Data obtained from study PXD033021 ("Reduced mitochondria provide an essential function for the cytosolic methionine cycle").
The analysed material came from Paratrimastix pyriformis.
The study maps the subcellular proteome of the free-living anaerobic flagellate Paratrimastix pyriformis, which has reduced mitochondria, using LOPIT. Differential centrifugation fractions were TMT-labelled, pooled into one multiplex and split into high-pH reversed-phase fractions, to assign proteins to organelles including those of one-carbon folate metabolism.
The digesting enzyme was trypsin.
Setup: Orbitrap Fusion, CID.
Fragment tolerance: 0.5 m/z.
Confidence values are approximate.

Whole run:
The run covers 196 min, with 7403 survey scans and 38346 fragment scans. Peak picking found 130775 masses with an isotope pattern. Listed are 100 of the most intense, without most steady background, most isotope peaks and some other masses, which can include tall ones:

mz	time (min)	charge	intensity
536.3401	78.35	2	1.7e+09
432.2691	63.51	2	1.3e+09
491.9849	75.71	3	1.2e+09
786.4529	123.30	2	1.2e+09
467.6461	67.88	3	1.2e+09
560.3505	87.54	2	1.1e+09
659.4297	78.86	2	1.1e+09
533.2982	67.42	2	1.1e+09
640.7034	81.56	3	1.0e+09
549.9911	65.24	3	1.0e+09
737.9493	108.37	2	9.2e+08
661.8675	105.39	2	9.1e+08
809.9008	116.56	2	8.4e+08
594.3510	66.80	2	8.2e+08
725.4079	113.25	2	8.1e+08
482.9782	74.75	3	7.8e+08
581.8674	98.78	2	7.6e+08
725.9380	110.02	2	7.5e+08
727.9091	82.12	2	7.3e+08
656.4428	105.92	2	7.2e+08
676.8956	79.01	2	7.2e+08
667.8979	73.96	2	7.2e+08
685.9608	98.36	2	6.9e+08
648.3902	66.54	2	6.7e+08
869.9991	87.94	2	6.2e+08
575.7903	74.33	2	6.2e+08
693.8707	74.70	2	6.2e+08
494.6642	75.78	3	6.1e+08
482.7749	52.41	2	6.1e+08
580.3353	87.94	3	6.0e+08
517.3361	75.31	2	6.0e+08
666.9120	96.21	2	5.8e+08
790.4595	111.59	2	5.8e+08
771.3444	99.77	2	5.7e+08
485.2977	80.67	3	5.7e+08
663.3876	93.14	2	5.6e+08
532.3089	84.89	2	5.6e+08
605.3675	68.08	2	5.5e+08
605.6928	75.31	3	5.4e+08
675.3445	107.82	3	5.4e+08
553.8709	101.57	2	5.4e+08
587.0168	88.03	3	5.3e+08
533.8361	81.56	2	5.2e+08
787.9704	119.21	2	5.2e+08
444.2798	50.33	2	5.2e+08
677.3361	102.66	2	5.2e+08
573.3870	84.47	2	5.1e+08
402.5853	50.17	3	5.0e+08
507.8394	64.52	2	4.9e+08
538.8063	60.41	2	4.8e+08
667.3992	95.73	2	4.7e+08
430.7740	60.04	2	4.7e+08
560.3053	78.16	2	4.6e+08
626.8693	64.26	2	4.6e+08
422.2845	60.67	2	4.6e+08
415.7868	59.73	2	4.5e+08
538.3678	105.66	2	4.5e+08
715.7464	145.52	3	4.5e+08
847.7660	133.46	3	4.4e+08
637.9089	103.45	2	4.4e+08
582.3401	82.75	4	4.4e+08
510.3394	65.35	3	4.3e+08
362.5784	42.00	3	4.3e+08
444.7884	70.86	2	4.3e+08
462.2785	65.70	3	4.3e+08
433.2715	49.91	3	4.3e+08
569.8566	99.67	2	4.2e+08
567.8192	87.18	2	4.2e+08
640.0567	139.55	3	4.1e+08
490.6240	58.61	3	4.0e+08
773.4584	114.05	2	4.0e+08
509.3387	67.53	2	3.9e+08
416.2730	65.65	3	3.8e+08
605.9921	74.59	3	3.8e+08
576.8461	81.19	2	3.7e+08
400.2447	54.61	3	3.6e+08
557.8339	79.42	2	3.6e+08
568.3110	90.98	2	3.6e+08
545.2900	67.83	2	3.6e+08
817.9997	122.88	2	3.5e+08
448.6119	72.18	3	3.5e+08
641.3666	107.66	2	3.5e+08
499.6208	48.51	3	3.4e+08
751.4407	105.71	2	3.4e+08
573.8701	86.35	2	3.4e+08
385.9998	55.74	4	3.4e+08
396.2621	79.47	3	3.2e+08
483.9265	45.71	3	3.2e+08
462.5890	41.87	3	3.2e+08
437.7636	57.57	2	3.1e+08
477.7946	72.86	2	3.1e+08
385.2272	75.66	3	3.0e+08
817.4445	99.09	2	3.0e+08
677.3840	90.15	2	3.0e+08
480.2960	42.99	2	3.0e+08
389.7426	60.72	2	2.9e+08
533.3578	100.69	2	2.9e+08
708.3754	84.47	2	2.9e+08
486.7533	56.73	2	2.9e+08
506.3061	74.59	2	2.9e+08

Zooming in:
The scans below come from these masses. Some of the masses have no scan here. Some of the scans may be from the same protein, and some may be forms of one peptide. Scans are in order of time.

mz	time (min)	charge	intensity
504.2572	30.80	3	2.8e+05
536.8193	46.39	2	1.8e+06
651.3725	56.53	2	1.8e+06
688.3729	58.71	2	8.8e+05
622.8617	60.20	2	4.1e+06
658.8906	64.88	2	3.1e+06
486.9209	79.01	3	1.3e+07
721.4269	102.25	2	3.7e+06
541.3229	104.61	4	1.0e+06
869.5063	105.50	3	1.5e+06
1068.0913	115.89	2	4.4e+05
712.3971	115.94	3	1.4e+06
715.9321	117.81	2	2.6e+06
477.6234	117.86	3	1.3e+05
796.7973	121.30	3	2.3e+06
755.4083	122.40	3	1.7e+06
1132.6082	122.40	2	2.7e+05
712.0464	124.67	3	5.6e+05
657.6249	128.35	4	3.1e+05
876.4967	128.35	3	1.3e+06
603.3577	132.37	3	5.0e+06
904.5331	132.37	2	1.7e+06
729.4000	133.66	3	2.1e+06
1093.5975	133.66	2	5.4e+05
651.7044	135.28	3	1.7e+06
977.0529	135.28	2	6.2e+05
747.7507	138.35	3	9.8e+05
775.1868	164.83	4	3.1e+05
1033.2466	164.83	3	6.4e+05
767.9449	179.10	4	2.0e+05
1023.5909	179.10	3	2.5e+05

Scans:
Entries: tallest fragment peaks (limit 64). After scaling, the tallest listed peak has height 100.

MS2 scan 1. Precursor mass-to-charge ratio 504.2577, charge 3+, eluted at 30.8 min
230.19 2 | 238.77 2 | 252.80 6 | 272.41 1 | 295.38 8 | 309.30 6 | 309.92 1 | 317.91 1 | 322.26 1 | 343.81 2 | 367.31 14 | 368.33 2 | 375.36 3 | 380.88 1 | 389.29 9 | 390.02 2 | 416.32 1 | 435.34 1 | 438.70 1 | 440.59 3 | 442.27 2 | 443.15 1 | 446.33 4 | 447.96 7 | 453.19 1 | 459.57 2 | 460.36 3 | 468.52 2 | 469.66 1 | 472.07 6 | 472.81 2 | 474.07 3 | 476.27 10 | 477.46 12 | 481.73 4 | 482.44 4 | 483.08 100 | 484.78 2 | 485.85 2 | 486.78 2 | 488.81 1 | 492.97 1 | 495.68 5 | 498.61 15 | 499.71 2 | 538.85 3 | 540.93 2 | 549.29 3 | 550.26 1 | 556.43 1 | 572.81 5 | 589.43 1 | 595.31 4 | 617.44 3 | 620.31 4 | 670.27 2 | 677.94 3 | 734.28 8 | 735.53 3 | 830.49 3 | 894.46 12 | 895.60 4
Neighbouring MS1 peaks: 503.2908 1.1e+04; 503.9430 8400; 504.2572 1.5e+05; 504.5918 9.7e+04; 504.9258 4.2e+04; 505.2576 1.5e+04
Possible peptides:
- (tmt)-HHIC(cam)NANLM(ox)R, probability 0.99
Ion assignments:
549.29 y_4
620.31 y_5
734.28 y_6
894.46 y_7
447.96 y_7++
572.81 y_9++
367.31 b_1
252.80 b_2++
617.44 b_3
309.30 b_3++
389.29 b_4++
481.73 b_6++
538.85 b_7++
595.31 b_8++
476.27 a_2
498.61 parent-H2O+++
368.33 b_1 isotope
550.26 y_4 isotope
895.60 y_7 isotope

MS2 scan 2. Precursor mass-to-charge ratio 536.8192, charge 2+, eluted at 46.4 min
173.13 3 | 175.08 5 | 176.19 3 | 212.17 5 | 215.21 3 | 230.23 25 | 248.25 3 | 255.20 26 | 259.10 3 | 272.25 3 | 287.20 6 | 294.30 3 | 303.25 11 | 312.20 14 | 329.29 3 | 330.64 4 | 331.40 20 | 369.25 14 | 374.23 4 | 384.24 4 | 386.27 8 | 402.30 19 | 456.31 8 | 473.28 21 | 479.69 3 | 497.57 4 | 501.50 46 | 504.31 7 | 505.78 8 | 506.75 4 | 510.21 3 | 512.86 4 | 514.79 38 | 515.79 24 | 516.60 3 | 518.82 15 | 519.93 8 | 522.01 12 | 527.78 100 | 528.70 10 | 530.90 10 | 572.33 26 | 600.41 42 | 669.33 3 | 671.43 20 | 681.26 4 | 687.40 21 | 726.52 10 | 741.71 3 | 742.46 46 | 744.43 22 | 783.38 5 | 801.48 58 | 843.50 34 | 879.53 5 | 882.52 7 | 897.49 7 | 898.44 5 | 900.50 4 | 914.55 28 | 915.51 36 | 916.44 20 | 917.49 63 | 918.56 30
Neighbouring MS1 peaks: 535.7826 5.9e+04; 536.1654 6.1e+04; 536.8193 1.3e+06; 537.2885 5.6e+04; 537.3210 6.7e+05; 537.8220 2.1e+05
Possible peptides:
- (tmt)-TAVVSGGPR, probability 0.99
Ion assignments:
175.08 y_1
272.25 y_2
329.29 y_3
386.27 y_4
473.28 y_5
572.33 y_6
671.43 y_7
742.46 y_8
331.40 b_1
402.30 b_2
501.50 b_3
600.41 b_4
687.40 b_5
744.43 b_6
801.48 b_7
255.20 y_2-NH3
312.20 y_3-NH3
369.25 y_4-NH3
456.31 y_5-NH3
384.24 b_2-H2O
726.52 b_6-H2O
303.25 a_1
374.23 a_2
527.78 parent-H2O++

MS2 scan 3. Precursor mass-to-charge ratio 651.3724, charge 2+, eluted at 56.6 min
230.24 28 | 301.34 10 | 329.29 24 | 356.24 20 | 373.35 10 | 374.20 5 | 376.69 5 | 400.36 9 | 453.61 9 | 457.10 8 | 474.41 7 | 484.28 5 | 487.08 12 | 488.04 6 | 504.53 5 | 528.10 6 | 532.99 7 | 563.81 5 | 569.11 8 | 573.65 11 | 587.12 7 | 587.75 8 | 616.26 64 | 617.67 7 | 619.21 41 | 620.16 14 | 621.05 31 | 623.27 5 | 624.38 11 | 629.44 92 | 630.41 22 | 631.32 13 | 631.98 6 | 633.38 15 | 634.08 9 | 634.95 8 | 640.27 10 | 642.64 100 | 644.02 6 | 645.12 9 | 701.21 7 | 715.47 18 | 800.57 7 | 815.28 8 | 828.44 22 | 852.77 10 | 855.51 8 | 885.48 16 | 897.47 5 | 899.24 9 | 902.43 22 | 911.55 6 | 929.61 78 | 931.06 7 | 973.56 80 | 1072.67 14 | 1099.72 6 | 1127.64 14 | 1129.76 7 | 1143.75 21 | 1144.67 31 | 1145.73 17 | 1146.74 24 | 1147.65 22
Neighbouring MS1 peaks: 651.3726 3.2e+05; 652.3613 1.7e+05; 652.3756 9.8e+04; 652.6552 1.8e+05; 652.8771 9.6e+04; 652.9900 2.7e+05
Possible peptides:
- (tmt)-VASNNLTPTR, probability 0.99
Ion assignments:
373.35 y_3
474.41 y_4
902.43 y_8
973.56 y_9
329.29 b_1
400.36 b_2
715.47 b_5
828.44 b_6
929.61 b_7
1127.64 b_9
356.24 y_3-NH3
885.48 y_8-NH3
911.55 b_7-H2O
301.34 a_1
800.57 a_6
1099.72 a_9
642.64 parent-H2O++

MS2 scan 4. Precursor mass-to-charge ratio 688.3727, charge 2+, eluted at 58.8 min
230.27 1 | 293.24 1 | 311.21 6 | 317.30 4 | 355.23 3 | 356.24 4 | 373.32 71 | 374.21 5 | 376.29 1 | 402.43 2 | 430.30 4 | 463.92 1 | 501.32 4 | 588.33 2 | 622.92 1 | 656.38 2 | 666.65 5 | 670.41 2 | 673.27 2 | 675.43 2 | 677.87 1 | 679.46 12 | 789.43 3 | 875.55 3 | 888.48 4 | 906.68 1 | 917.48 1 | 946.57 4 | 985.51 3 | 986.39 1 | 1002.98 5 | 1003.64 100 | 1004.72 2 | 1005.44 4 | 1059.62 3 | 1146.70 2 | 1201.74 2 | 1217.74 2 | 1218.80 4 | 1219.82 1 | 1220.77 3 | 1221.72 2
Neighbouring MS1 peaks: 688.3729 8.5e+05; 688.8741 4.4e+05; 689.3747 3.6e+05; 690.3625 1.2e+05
Possible peptides:
- (tmt)-SIASSNVDPTR, probability 0.99
Ion assignments:
373.32 y_3
875.55 y_8
946.57 y_9
1059.62 y_10
317.30 b_1
430.30 b_2
501.32 b_3
588.33 b_4
675.43 b_5
789.43 b_6
888.48 b_7
1003.64 b_8
1201.74 b_10
355.23 y_3-H2O
356.24 y_3-NH3
985.51 b_8-H2O
679.46 parent-H2O++
374.21 y_3 isotope
986.39 b_8-H2O isotope
1004.72 b_8 isotope

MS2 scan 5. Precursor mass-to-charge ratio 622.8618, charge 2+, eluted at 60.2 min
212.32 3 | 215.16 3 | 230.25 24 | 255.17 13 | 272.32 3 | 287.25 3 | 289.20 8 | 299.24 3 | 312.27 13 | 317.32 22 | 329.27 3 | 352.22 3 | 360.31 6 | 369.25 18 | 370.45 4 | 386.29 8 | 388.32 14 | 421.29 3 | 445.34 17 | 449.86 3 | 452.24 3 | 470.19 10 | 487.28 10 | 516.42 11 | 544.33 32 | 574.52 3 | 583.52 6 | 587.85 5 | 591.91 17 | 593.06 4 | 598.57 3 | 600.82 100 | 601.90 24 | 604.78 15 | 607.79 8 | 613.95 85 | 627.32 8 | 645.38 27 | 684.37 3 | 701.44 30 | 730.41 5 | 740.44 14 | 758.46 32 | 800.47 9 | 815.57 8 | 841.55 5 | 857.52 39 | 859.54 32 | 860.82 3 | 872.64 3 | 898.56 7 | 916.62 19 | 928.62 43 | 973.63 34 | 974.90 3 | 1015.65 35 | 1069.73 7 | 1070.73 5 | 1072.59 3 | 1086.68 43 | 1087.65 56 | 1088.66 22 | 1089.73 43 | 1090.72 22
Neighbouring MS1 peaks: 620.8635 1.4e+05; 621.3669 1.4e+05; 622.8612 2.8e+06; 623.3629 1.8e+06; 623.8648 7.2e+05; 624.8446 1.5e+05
Possible peptides:
- (tmt)-SAGVTITGGPR, probability 0.99
Ion assignments:
272.32 y_2
329.27 y_3
386.29 y_4
487.28 y_5
701.44 y_7
800.47 y_8
857.52 y_9
928.62 y_10
317.32 b_1
388.32 b_2
445.34 b_3
544.33 b_4
645.38 b_5
758.46 b_6
859.54 b_7
916.62 b_8
973.63 b_9
255.17 y_2-NH3
312.27 y_3-NH3
369.25 y_4-NH3
684.37 y_7-NH3
740.44 b_6-H2O
841.55 b_7-H2O
898.56 b_8-H2O
289.20 a_1
360.31 a_2
516.42 a_4
613.95 parent-H2O++
370.45 y_4-NH3 isotope

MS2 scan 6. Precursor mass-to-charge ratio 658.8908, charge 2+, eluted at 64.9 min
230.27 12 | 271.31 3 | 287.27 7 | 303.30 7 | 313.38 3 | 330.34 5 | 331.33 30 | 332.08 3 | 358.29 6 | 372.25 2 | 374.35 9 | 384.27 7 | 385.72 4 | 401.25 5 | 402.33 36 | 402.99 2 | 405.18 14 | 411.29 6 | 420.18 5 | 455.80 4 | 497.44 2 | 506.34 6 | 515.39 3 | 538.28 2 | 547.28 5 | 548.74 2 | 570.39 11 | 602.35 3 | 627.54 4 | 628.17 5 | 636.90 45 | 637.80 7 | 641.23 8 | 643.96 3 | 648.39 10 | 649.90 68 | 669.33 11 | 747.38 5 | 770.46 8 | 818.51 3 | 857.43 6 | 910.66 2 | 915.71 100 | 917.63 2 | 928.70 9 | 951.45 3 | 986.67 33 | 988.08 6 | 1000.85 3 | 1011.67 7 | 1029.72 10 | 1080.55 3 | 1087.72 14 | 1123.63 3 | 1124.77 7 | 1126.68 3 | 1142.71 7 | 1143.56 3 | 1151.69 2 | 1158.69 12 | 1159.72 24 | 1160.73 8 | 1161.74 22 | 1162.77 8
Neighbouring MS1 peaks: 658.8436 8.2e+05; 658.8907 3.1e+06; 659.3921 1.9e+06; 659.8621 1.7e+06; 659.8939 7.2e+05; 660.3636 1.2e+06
Possible peptides:
- (tmt)-TAPAVTSATIR, probability 0.99
Ion assignments:
547.28 y_5
648.39 y_6
747.38 y_7
818.51 y_8
915.71 y_9
986.67 y_10
331.33 b_1
402.33 b_2
570.39 b_4
669.33 b_5
770.46 b_6
857.43 b_7
928.70 b_8
1029.72 b_9
1142.71 b_10
271.31 y_2-NH3
372.25 y_3-NH3
384.27 b_2-H2O
910.66 b_8-H2O
1011.67 b_9-H2O
1124.77 b_10-H2O
303.30 a_1
374.35 a_2
649.90 parent-H2O++
1143.56 b_10 isotope

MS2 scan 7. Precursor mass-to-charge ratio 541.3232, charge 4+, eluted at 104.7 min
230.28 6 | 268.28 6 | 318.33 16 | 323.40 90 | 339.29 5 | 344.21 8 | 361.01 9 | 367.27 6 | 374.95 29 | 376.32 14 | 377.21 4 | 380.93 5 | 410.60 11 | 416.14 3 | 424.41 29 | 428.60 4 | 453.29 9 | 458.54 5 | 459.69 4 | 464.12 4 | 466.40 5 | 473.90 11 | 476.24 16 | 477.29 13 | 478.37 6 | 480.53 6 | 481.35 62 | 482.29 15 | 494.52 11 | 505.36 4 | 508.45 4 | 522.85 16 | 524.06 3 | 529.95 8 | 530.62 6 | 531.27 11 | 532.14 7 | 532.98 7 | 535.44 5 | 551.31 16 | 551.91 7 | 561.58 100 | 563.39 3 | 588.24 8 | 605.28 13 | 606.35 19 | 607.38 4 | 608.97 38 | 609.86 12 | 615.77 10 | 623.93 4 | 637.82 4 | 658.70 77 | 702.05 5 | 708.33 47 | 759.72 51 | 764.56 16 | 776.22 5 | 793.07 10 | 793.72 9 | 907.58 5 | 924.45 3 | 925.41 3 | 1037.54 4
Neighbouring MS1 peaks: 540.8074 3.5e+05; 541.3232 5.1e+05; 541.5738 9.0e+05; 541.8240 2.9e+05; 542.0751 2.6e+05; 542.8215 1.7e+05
Possible peptides:
- (tmt)-NHPGLVVDLVEDIRK(tmt), probability 0.99
Ion assignments:
376.32 y_1
323.40 y_3++
380.93 y_4++
551.31 y_7++
608.97 y_8++
658.70 y_9++
708.33 y_10++
764.56 y_11++
793.07 y_12++
561.58 y_13+++
344.21 b_1
481.35 b_2
318.33 b_4++
374.95 b_5++
424.41 b_6++
473.90 b_7++
531.27 b_8++
588.24 b_9++
702.05 b_11++
759.72 b_12++
453.29 a_2
377.21 y_1 isotope
482.29 b_2 isotope

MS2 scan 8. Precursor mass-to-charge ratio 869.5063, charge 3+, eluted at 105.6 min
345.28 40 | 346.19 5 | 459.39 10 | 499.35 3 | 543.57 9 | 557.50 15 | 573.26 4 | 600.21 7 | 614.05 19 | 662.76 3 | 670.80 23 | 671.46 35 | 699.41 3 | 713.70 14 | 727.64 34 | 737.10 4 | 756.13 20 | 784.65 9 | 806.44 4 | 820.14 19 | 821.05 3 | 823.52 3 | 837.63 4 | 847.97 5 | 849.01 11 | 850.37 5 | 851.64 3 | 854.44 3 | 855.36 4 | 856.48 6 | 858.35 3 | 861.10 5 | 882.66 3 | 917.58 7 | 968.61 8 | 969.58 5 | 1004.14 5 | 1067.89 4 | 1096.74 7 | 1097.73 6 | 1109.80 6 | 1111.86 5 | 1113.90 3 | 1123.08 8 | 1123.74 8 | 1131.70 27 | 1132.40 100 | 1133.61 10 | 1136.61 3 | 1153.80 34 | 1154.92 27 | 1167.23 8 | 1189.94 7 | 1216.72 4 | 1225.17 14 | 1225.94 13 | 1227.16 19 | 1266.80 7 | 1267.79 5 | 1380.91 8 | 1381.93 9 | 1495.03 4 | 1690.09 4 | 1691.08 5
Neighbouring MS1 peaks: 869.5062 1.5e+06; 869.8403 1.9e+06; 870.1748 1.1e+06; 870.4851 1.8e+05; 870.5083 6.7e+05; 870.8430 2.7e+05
Possible peptides:
- (tmt)-N(deam)GASK(tmt)PVINIGGATPAVTGGPIR, probability 0.95
Ion assignments:
499.35 y_5
699.41 y_7
968.61 y_10
1153.80 y_13
1266.80 y_14
1380.91 y_15
1690.09 y_18
1067.89 y_20++
1131.70 y_22++
345.28 b_1
917.58 b_5
459.39 b_5++
1113.90 b_7
557.50 b_7++
614.05 b_8++
727.64 b_10++
756.13 b_11++
784.65 b_12++
820.14 b_13++
1004.14 b_17++
1111.86 b_20++
1216.72 b_22++
1123.08 y_22-H2O++ or y_22-NH3++
969.58 y_10 isotope
1154.92 y_13 isotope
1267.79 y_14 isotope

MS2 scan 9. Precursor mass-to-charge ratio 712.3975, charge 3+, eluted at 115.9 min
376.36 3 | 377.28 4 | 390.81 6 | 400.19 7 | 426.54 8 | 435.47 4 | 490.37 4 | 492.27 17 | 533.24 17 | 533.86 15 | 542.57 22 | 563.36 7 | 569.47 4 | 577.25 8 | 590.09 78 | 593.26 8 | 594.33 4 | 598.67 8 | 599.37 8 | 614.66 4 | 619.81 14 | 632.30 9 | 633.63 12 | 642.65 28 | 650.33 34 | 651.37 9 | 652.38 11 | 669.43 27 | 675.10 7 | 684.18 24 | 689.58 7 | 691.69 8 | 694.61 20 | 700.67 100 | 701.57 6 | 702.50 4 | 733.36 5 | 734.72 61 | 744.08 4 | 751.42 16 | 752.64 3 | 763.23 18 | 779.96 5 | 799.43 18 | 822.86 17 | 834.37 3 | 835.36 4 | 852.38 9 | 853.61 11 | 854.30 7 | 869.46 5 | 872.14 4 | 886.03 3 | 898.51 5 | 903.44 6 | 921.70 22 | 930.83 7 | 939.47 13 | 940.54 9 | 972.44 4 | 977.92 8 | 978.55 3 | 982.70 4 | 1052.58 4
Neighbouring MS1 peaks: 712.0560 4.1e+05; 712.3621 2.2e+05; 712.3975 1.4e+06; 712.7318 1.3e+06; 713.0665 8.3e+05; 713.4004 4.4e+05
Possible peptides:
- (tmt)-VAPTLSAITISTTGTDTTR, probability 0.99
Ion assignments:
377.28 y_3
492.27 y_4
593.26 y_5
650.33 y_6
751.42 y_7
852.38 y_8
939.47 y_9
1052.58 y_10
577.25 y_11++
669.43 y_13++
869.46 b_7
982.70 b_8
542.57 b_9++
599.37 b_10++
642.65 b_11++
632.30 y_6-H2O
733.36 y_7-H2O
834.37 y_8-H2O
835.36 y_8-NH3
590.09 b_10-H2O++
684.18 b_12-H2O++
734.72 b_13-H2O++
921.70 b_17-H2O++
633.63 b_11-H2O++ or y_12++
594.33 y_5 isotope
651.37 y_6 isotope
940.54 y_9 isotope

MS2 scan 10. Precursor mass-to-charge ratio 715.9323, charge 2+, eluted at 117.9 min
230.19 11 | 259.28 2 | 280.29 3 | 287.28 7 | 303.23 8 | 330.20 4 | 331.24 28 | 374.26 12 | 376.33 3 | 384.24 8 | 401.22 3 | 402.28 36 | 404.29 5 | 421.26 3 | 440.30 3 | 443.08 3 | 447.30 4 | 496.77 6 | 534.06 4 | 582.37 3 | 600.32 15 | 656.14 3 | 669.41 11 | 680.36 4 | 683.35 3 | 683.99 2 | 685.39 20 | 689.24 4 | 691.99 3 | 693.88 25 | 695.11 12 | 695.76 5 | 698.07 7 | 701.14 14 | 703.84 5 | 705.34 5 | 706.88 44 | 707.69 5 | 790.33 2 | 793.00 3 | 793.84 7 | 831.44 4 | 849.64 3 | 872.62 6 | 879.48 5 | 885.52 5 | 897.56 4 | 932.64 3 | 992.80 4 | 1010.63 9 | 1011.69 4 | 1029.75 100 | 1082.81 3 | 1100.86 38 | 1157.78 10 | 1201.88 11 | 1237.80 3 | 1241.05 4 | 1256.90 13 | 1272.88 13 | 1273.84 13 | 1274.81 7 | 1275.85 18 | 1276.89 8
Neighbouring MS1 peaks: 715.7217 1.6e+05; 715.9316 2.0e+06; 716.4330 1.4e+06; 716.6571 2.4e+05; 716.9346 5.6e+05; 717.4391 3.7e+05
Possible peptides:
- (tmt)-TAPTLPSIFVR, probability 0.99
Ion assignments:
421.26 y_3
831.44 y_7
932.64 y_8
1029.75 y_9
1100.86 y_10
331.24 b_1
402.28 b_2
600.32 b_4
897.56 b_7
1010.63 b_8
1157.78 b_9
1256.90 b_10
404.29 y_3-NH3
1082.81 y_10-H2O
384.24 b_2-H2O
582.37 b_4-H2O
879.48 b_7-H2O
992.80 b_8-H2O
303.23 a_1
374.26 a_2
706.88 parent-H2O++

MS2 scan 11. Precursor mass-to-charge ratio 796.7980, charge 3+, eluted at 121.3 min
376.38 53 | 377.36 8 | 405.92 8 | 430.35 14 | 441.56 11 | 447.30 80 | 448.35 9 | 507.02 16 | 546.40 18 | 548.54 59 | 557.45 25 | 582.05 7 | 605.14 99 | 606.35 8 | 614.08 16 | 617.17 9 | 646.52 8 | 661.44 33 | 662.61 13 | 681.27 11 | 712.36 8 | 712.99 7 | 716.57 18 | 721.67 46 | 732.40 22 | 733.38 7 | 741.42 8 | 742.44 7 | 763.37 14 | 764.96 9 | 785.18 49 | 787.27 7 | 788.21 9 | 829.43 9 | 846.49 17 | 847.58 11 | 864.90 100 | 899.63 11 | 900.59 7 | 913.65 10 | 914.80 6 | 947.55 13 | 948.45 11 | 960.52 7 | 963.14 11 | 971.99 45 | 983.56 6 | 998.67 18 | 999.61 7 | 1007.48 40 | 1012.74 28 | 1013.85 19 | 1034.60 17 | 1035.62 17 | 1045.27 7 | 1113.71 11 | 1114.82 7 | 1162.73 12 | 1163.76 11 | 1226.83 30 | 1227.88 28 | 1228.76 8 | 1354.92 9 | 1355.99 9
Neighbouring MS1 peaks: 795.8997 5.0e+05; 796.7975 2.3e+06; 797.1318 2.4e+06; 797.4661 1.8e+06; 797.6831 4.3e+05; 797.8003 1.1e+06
Possible peptides:
- (tmt)-TVPTLSAITIQSTNADVAK(tmt), probability 0.99
Ion assignments:
376.38 y_1
447.30 y_2
546.40 y_3
661.44 y_4
732.40 y_5
846.49 y_6
947.55 y_7
1034.60 y_8
1162.73 y_9
582.05 y_9++
430.35 b_2
741.42 b_5
899.63 b_7
1012.74 b_8
507.02 b_8++
1113.71 b_9
557.45 b_9++
1226.83 b_10
614.08 b_10++
1354.92 b_11
721.67 b_12++
864.90 b_15++
971.99 b_17++
1007.48 b_18++
548.54 b_9-H2O++
605.14 b_10-H2O++
712.36 b_12-H2O++
829.43 b_14++ or y_6-NH3
377.36 y_1 isotope
448.35 y_2 isotope
662.61 y_4 isotope
733.38 y_5 isotope
847.58 y_6 isotope
900.59 b_7 isotope
1013.85 b_8 isotope
1114.82 b_9 isotope
1163.76 y_9 isotope
1227.88 b_10 isotope
1355.99 b_11 isotope

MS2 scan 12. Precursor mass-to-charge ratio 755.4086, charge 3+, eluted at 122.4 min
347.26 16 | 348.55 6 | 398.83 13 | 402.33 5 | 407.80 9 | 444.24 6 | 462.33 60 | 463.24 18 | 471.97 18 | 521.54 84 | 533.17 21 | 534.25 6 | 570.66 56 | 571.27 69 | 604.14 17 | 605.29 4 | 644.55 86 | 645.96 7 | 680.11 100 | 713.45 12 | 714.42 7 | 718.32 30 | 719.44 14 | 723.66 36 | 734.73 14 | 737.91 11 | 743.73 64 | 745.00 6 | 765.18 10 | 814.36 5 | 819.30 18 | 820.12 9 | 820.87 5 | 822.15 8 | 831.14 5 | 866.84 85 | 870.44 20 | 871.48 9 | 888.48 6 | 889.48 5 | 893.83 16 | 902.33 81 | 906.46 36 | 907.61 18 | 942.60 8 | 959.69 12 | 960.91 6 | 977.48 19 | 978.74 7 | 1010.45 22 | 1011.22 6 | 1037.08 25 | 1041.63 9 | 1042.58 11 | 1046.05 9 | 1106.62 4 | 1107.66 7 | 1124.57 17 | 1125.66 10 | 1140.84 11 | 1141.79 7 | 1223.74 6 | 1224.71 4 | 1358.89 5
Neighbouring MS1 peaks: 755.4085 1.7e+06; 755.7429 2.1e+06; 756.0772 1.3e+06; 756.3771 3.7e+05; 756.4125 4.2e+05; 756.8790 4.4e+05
Possible peptides:
- (tmt)-TAPTLTQVVFASTNAADTAR, probability 0.99
Ion assignments:
347.26 y_3
462.33 y_4
533.17 y_5
718.32 y_7
819.30 y_8
906.46 y_9
977.48 y_10
1124.57 y_11
1223.74 y_12
402.33 b_2
713.45 b_5
814.36 b_6
407.80 b_6++
942.60 b_7
471.97 b_7++
1041.63 b_8
521.54 b_8++
644.55 b_10++
1358.89 b_11
680.11 b_11++
723.66 b_12++
831.14 b_14++
866.84 b_15++
902.33 b_16++
959.69 b_17++
1010.45 b_18++
444.24 y_4-H2O
888.48 y_9-H2O
1106.62 y_11-H2O
765.18 b_13-H2O++
822.15 b_14-H2O++
463.24 y_4 isotope
534.25 y_5 isotope
719.44 y_7 isotope
820.12 y_8 isotope
907.61 y_9 isotope
1125.66 y_11 isotope
1224.71 y_12 isotope

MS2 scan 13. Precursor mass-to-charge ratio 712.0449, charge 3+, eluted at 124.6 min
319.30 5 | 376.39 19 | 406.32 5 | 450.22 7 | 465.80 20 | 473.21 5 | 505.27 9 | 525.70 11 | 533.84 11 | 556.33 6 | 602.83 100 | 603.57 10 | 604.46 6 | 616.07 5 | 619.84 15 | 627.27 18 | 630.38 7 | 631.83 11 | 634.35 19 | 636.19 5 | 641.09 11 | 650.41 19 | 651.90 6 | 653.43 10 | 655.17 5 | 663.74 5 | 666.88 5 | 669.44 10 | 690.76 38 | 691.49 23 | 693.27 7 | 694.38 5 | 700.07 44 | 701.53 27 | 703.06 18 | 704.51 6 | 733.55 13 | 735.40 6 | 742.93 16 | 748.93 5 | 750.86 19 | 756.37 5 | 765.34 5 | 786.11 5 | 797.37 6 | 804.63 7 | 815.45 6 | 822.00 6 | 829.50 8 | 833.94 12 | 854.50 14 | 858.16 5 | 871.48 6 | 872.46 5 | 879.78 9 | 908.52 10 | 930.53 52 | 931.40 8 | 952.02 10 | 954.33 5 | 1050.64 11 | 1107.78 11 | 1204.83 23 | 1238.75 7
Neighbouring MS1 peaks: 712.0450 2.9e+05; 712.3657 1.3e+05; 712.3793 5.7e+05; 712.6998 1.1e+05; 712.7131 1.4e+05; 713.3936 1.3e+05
Possible peptides:
- (tmt)-ALAAASDTPGPVGFSIMSGR, probability 0.99
Ion assignments:
319.30 y_3
450.22 y_4
650.41 y_6
797.37 y_7
854.50 y_8
1050.64 y_10
525.70 y_10++
1107.78 y_11
1204.83 y_12
602.83 y_12++
653.43 y_13++
556.33 b_4
829.50 b_7
930.53 b_8
465.80 b_8++
641.09 b_12++
669.44 b_13++
742.93 b_14++
952.02 b_18++
533.84 b_10-H2O++
631.83 b_12-H2O++
833.94 b_16-H2O++
908.52 b_17++ or y_19-H2O++
931.40 b_8 isotope

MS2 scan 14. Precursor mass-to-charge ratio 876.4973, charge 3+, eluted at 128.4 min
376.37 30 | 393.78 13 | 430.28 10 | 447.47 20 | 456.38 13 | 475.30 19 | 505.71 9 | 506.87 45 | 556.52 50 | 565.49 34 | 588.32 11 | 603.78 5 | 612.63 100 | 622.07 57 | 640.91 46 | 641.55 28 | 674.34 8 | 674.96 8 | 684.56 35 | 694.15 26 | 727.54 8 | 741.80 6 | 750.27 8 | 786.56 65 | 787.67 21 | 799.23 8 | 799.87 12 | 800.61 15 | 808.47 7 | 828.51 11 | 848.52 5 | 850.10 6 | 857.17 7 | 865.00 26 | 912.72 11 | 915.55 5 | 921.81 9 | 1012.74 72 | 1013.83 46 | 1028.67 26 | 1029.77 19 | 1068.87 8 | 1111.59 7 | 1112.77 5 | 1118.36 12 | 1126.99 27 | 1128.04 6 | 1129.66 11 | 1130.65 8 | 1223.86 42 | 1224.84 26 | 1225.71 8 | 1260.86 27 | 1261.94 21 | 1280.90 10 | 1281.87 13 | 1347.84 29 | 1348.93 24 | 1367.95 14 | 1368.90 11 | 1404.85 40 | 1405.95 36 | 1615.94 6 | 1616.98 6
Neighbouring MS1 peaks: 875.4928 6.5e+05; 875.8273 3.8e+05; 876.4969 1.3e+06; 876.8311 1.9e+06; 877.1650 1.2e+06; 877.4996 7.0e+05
Possible peptides:
- (tmt)-TVPSLTTVTMSGPNPEPTLVK(tmt), probability 0.99
Ion assignments:
376.37 y_1
475.30 y_2
786.56 y_5
393.78 y_5++
915.55 y_6
1012.74 y_7
506.87 y_7++
1223.86 y_9
612.63 y_9++
1280.90 y_10
640.91 y_10++
1367.95 y_11
684.56 y_11++
750.27 y_12++
850.10 y_14++
430.28 b_2
727.54 b_5
828.51 b_6
1028.67 b_8
1129.66 b_9
565.49 b_9++
1260.86 b_10
1347.84 b_11
674.34 b_11++
1404.85 b_12
1615.94 b_14
808.47 b_14++
857.17 b_15++
921.81 b_16++
1126.99 b_20++
622.07 b_10-H2O++
694.15 b_12-H2O++
912.72 b_16-H2O++
800.61 y_13++ or a_6
787.67 y_5 isotope
1013.83 y_7 isotope
1029.77 b_8 isotope
1130.65 b_9 isotope
1224.84 y_9 isotope
1261.94 b_10 isotope
1348.93 b_11 isotope
1368.90 y_11 isotope
1405.95 b_12 isotope
1616.98 b_14 isotope

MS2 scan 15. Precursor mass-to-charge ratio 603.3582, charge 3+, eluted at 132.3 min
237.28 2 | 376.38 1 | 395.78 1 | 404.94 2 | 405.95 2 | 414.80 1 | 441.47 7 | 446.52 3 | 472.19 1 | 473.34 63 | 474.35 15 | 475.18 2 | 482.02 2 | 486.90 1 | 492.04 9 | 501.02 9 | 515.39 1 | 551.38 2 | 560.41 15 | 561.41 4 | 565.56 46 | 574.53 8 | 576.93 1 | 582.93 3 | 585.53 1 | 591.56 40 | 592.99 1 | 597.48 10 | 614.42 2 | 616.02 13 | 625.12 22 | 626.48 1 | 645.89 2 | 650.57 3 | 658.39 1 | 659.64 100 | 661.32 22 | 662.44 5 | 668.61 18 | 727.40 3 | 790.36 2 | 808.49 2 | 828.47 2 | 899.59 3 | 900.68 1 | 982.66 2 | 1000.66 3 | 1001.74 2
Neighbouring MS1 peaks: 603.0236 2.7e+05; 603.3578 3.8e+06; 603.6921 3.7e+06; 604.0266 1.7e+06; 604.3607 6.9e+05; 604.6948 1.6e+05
Possible peptides:
- (tmt)-IGDVLTATFTSPK(tmt), probability 0.99
Ion assignments:
473.34 y_2
237.28 y_2++
560.41 y_3
661.32 y_4
808.49 y_5
614.42 b_4
727.40 b_5
899.59 b_7
1000.66 b_8
501.02 b_8++
574.53 b_9++
625.12 b_10++
668.61 b_11++
446.52 y_6-H2O++
405.95 b_6-H2O++
441.47 b_7-H2O++
982.66 b_8-H2O
492.04 b_8-H2O++
565.56 b_9-H2O++
616.02 b_10-H2O++
659.64 b_11-H2O++
597.48 parent-H2O+++
474.35 y_2 isotope
561.41 y_3 isotope
662.44 y_4 isotope
900.68 b_7 isotope
1001.74 b_8 isotope

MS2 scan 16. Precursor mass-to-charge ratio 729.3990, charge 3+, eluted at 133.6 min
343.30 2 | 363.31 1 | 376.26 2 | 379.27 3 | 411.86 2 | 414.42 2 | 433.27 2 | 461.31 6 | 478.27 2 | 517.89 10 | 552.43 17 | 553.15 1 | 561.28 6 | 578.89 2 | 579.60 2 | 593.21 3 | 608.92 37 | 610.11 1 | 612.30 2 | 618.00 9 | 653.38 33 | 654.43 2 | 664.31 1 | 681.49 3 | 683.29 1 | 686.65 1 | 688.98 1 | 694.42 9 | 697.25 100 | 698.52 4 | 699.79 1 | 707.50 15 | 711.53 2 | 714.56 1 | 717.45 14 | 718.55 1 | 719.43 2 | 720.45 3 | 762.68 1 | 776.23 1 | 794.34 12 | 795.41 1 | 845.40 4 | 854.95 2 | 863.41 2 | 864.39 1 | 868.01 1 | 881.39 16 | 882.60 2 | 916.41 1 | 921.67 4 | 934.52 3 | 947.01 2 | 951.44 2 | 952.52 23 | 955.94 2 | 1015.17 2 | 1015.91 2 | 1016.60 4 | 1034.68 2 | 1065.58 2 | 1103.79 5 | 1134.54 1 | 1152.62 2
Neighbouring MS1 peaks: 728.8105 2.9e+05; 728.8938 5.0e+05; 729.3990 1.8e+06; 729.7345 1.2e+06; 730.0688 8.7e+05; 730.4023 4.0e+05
Possible peptides:
- (tmt)-IAPTLPVISIASSNDDSTR, probability 0.99
Ion assignments:
478.27 y_4
593.21 y_5
794.34 y_7
881.39 y_8
952.52 y_9
343.30 b_1
414.42 b_2
612.30 b_4
921.67 b_7
1034.68 b_8
517.89 b_8++
618.00 b_10++
653.38 b_11++
697.25 b_12++
863.41 y_8-H2O
934.52 y_9-H2O
1103.79 b_9-H2O
552.43 b_9-H2O++
608.92 b_10-H2O++
707.50 y_6 or b_5-H2O
795.41 y_7 isotope
864.39 y_8-H2O isotope

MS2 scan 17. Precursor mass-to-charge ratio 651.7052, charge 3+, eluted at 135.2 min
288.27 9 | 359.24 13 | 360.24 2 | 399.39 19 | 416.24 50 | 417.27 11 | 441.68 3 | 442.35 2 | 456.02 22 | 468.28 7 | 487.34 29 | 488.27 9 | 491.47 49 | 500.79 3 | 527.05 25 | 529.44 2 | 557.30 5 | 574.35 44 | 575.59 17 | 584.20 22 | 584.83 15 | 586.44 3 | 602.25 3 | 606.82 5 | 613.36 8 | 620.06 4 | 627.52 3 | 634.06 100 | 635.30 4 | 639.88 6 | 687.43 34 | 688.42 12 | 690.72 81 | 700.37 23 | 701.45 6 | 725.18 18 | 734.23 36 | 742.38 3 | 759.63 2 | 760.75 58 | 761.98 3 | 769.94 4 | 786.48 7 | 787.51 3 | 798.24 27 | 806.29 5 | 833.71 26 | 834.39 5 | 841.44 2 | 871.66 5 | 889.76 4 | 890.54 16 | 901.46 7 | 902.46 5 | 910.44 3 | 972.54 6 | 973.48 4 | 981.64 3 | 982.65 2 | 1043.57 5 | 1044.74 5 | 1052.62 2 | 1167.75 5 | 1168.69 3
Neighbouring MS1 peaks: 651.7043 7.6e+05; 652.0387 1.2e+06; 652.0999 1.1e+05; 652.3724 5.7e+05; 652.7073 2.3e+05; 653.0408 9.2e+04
Possible peptides:
- (tmt)-DLAGNPLAADVLSAGAIR, probability 0.99
Ion assignments:
288.27 y_2
359.24 y_3
416.24 y_4
487.34 y_5
574.35 y_6
687.43 y_7
786.48 y_8
901.46 y_9
972.54 y_10
1043.57 y_11
627.52 y_13++
529.44 b_3
586.44 b_4
700.37 b_5
910.44 b_7
456.02 b_7++
981.64 b_8
491.47 b_8++
1052.62 b_9
527.05 b_9++
1167.75 b_10
584.20 b_10++
634.06 b_11++
690.72 b_12++
734.23 b_13++
798.24 b_15++
833.71 b_16++
557.30 y_6-NH3
725.18 b_13-H2O++
760.75 b_14-H2O++
399.39 b_6++ or y_4-NH3
360.24 y_3 isotope
417.27 y_4 isotope
488.27 y_5 isotope
688.42 y_7 isotope
701.45 b_5 isotope
787.51 y_8 isotope
902.46 y_9 isotope
973.48 y_10 isotope
982.65 b_8 isotope
1044.74 y_11 isotope
1168.69 b_10 isotope

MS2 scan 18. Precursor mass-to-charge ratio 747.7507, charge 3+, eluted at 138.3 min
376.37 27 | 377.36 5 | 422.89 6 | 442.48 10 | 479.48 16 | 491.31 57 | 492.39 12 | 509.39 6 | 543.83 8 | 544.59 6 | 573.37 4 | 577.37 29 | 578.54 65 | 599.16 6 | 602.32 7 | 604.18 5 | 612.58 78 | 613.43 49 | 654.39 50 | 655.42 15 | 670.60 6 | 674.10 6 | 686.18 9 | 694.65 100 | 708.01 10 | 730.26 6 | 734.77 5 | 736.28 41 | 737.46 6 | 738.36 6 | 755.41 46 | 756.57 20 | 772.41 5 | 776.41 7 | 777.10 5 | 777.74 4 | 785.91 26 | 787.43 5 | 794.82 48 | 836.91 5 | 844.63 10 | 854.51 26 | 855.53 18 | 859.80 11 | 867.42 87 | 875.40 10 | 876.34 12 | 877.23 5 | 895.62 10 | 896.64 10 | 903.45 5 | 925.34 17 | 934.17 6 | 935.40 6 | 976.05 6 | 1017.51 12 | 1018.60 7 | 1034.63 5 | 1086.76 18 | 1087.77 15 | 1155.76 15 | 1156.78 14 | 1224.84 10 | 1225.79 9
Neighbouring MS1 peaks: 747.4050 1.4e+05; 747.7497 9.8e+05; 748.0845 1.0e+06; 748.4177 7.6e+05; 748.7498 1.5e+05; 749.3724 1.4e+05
Possible peptides:
- (tmt)-IVGLPWSNGAYVTYDK(tmt), probability 0.99
Ion assignments:
376.37 y_1
491.31 y_2
654.39 y_3
755.41 y_4
854.51 y_5
1017.51 y_6
509.39 y_6++
573.37 y_8++
674.10 y_10++
442.48 b_2
895.62 b_6
577.37 b_9++
1224.84 b_10
694.65 b_11++
794.82 b_13++
876.34 b_14++
612.58 b_4 or b_10++
377.36 y_1 isotope
492.39 y_2 isotope
655.42 y_3 isotope
756.57 y_4 isotope
855.53 y_5 isotope
1018.60 y_6 isotope
1225.79 b_10 isotope

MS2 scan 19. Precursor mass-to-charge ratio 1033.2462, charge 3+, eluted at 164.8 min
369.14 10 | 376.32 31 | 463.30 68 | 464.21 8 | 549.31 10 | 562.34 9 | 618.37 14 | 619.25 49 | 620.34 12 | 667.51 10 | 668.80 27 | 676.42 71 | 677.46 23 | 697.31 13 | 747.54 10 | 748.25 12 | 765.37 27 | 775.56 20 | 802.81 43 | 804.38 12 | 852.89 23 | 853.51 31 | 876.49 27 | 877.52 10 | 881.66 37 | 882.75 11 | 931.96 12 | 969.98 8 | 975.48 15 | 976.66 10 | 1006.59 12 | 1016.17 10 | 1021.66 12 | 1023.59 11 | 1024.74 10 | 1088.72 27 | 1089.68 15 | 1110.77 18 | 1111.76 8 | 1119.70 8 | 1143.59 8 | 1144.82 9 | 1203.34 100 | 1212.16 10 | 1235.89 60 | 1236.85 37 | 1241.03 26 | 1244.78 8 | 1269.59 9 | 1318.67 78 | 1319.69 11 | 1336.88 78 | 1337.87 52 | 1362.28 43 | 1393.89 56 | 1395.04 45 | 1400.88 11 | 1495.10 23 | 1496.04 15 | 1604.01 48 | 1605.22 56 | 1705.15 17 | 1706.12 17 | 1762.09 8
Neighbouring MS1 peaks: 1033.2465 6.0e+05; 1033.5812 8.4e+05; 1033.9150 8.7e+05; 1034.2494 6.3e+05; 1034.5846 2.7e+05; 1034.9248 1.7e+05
Possible peptides:
- (tmt)-FTASEPLLFTPAVTPSVSFTVGGVSK(tmt), probability 0.99
Ion assignments:
376.32 y_1
463.30 y_2
562.34 y_3
619.25 y_4
676.42 y_5
775.56 y_6
876.49 y_7
1023.59 y_8
1110.77 y_9
1393.89 y_12
1495.10 y_13
748.25 y_13++
1762.09 y_16
881.66 y_16++
931.96 y_17++
549.31 b_3
765.37 b_5
975.48 b_7
1088.72 b_8
1235.89 b_9
1336.88 b_10
1604.01 b_13
802.81 b_13++
1705.15 b_14
852.89 b_14++
1318.67 b_24++
1006.59 y_8-NH3
747.54 b_5-H2O
618.37 b_4-H2O or b_9++
464.21 y_2 isotope
620.34 y_4 isotope
677.46 y_5 isotope
877.52 y_7 isotope
976.66 b_7 isotope
1089.68 b_8 isotope
1236.85 b_9 isotope
1337.87 b_10 isotope
1395.04 y_12 isotope
1496.04 y_13 isotope
1706.12 b_14 isotope

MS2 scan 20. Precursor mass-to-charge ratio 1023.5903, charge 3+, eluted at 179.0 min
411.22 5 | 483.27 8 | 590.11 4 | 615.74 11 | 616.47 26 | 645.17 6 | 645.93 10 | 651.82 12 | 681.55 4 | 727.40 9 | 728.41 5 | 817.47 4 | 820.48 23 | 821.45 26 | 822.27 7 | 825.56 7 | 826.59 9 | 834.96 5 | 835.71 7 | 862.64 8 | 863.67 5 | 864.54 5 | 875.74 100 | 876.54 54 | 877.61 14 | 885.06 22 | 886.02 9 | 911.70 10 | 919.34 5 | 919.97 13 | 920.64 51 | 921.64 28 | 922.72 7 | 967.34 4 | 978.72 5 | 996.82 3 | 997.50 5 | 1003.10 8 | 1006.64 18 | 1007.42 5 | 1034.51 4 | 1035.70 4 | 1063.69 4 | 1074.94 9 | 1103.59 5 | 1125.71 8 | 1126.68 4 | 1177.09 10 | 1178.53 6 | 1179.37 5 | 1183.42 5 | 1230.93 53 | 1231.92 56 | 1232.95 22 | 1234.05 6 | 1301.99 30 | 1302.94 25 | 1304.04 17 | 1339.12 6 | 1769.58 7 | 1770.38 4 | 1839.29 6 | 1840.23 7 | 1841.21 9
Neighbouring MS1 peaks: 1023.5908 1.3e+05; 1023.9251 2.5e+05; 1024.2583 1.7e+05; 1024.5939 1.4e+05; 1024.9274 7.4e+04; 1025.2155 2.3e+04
Possible peptides:
- (tmt)-TSSTTGVSLILYDTVAPVLTPVTFK(tmt), probability 0.90
Ion assignments:
820.48 y_5
1230.93 y_9
1301.99 y_10
651.82 y_10++
1231.92 y_21++
1063.69 b_9
727.40 b_12++
1839.29 b_16
919.97 b_16++
1074.94 b_19++
875.74 b_15-H2O++
1302.94 y_10 isotope
1840.23 b_16 isotope

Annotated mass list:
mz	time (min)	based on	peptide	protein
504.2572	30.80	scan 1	(tmt)-HHIC(cam)NANLM(ox)R	Deoxyhypusine synthase (A0ABQ8UEW5)
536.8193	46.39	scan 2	(tmt)-TAVVSGGPR	Outer membrane protein (A0ABQ8UGU1)
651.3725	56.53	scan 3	(tmt)-VASNNLTPTR	Outer membrane protein (A0ABQ8UGU1)
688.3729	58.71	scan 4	(tmt)-SIASSNVDPTR	Outer membrane protein (A0ABQ8UGU1)
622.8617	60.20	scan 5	(tmt)-SAGVTITGGPR	Outer membrane protein (A0ABQ8UGU1)
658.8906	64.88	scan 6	(tmt)-TAPAVTSATIR	Outer membrane protein (A0ABQ8UGU1)
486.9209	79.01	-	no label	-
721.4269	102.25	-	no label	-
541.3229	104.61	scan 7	(tmt)-NHPGLVVDLVEDIRK(tmt)	Deoxyhypusine synthase (A0ABQ8UEW5)
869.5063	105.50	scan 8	(tmt)-N(deam)GASK(tmt)PVINIGGATPAVTGGPIR	Outer membrane protein (A0ABQ8UGU1)
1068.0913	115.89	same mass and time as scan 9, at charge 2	(tmt)-VAPTLSAITISTTGTDTTR	Outer membrane protein (A0ABQ8UGU1)
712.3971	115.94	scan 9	(tmt)-VAPTLSAITISTTGTDTTR	Outer membrane protein (A0ABQ8UGU1)
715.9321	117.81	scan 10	(tmt)-TAPTLPSIFVR	Outer membrane protein (A0ABQ8UGU1)
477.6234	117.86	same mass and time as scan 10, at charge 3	(tmt)-TAPTLPSIFVR	Outer membrane protein (A0ABQ8UGU1)
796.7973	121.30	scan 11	(tmt)-TVPTLSAITIQSTNADVAK(tmt)	Outer membrane protein (A0ABQ8UGU1)
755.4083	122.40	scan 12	(tmt)-TAPTLTQVVFASTNAADTAR	Outer membrane protein (A0ABQ8UGU1)
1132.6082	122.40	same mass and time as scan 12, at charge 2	(tmt)-TAPTLTQVVFASTNAADTAR	Outer membrane protein (A0ABQ8UGU1)
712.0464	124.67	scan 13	(tmt)-ALAAASDTPGPVGFSIMSGR	Outer membrane protein (A0ABQ8UGU1)
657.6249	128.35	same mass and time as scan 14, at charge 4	(tmt)-TVPSLTTVTMSGPNPEPTLVK(tmt)	Outer membrane protein (A0ABQ8UGU1)
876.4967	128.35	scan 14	(tmt)-TVPSLTTVTMSGPNPEPTLVK(tmt)	Outer membrane protein (A0ABQ8UGU1)
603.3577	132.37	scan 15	(tmt)-IGDVLTATFTSPK(tmt)	Outer membrane protein (A0ABQ8UGU1)
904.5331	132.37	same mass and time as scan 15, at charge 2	(tmt)-IGDVLTATFTSPK(tmt)	Outer membrane protein (A0ABQ8UGU1)
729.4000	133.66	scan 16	(tmt)-IAPTLPVISIASSNDDSTR	Outer membrane protein (A0ABQ8UGU1)
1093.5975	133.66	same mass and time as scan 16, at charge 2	(tmt)-IAPTLPVISIASSNDDSTR	Outer membrane protein (A0ABQ8UGU1)
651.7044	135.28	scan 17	(tmt)-DLAGNPLAADVLSAGAIR	Outer membrane protein (A0ABQ8UGU1)
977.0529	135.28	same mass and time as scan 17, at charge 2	(tmt)-DLAGNPLAADVLSAGAIR	Outer membrane protein (A0ABQ8UGU1)
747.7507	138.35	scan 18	(tmt)-IVGLPWSNGAYVTYDK(tmt)	Outer membrane protein (A0ABQ8UGU1)
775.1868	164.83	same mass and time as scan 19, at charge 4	(tmt)-FTASEPLLFTPAVTPSVSFTVGGVSK(tmt)	Outer membrane protein (A0ABQ8UGU1)
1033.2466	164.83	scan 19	(tmt)-FTASEPLLFTPAVTPSVSFTVGGVSK(tmt)	Outer membrane protein (A0ABQ8UGU1)
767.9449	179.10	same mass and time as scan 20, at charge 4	(tmt)-TSSTTGVSLILYDTVAPVLTPVTFK(tmt)	Outer membrane protein (A0ABQ8UGU1)
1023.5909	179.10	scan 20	(tmt)-TSSTTGVSLILYDTVAPVLTPVTFK(tmt)	Outer membrane protein (A0ABQ8UGU1)

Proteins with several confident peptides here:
- Scans 1 and 7: 2 peptides of Deoxyhypusine synthase (PAPYR_7741, A0ABQ8UEW5). These scans cover residues 229-243 and 266-275 of its 366 residues.
- Scans 2, 3, 4, 5, 6, 8, 9, 10, 11, 12, 13, 14, 15, 16, 17, 18, 19 and 20: 18 peptides of Outer membrane protein (PAPYR_5865, A0ABQ8UGU1). These scans cover residues 387-407, 1152-1167, 1324-1334, 2218-2235, 2730-2742, 2935-2945, 3953-3975, 5270-5295, 5519-5538, 6693-6711, 7270-7288, 7491-7509, 7938-7962, 8287-8297, 8939-8958, 11548-11556, 12709-12718 and 12921-12931 of its 14486 residues.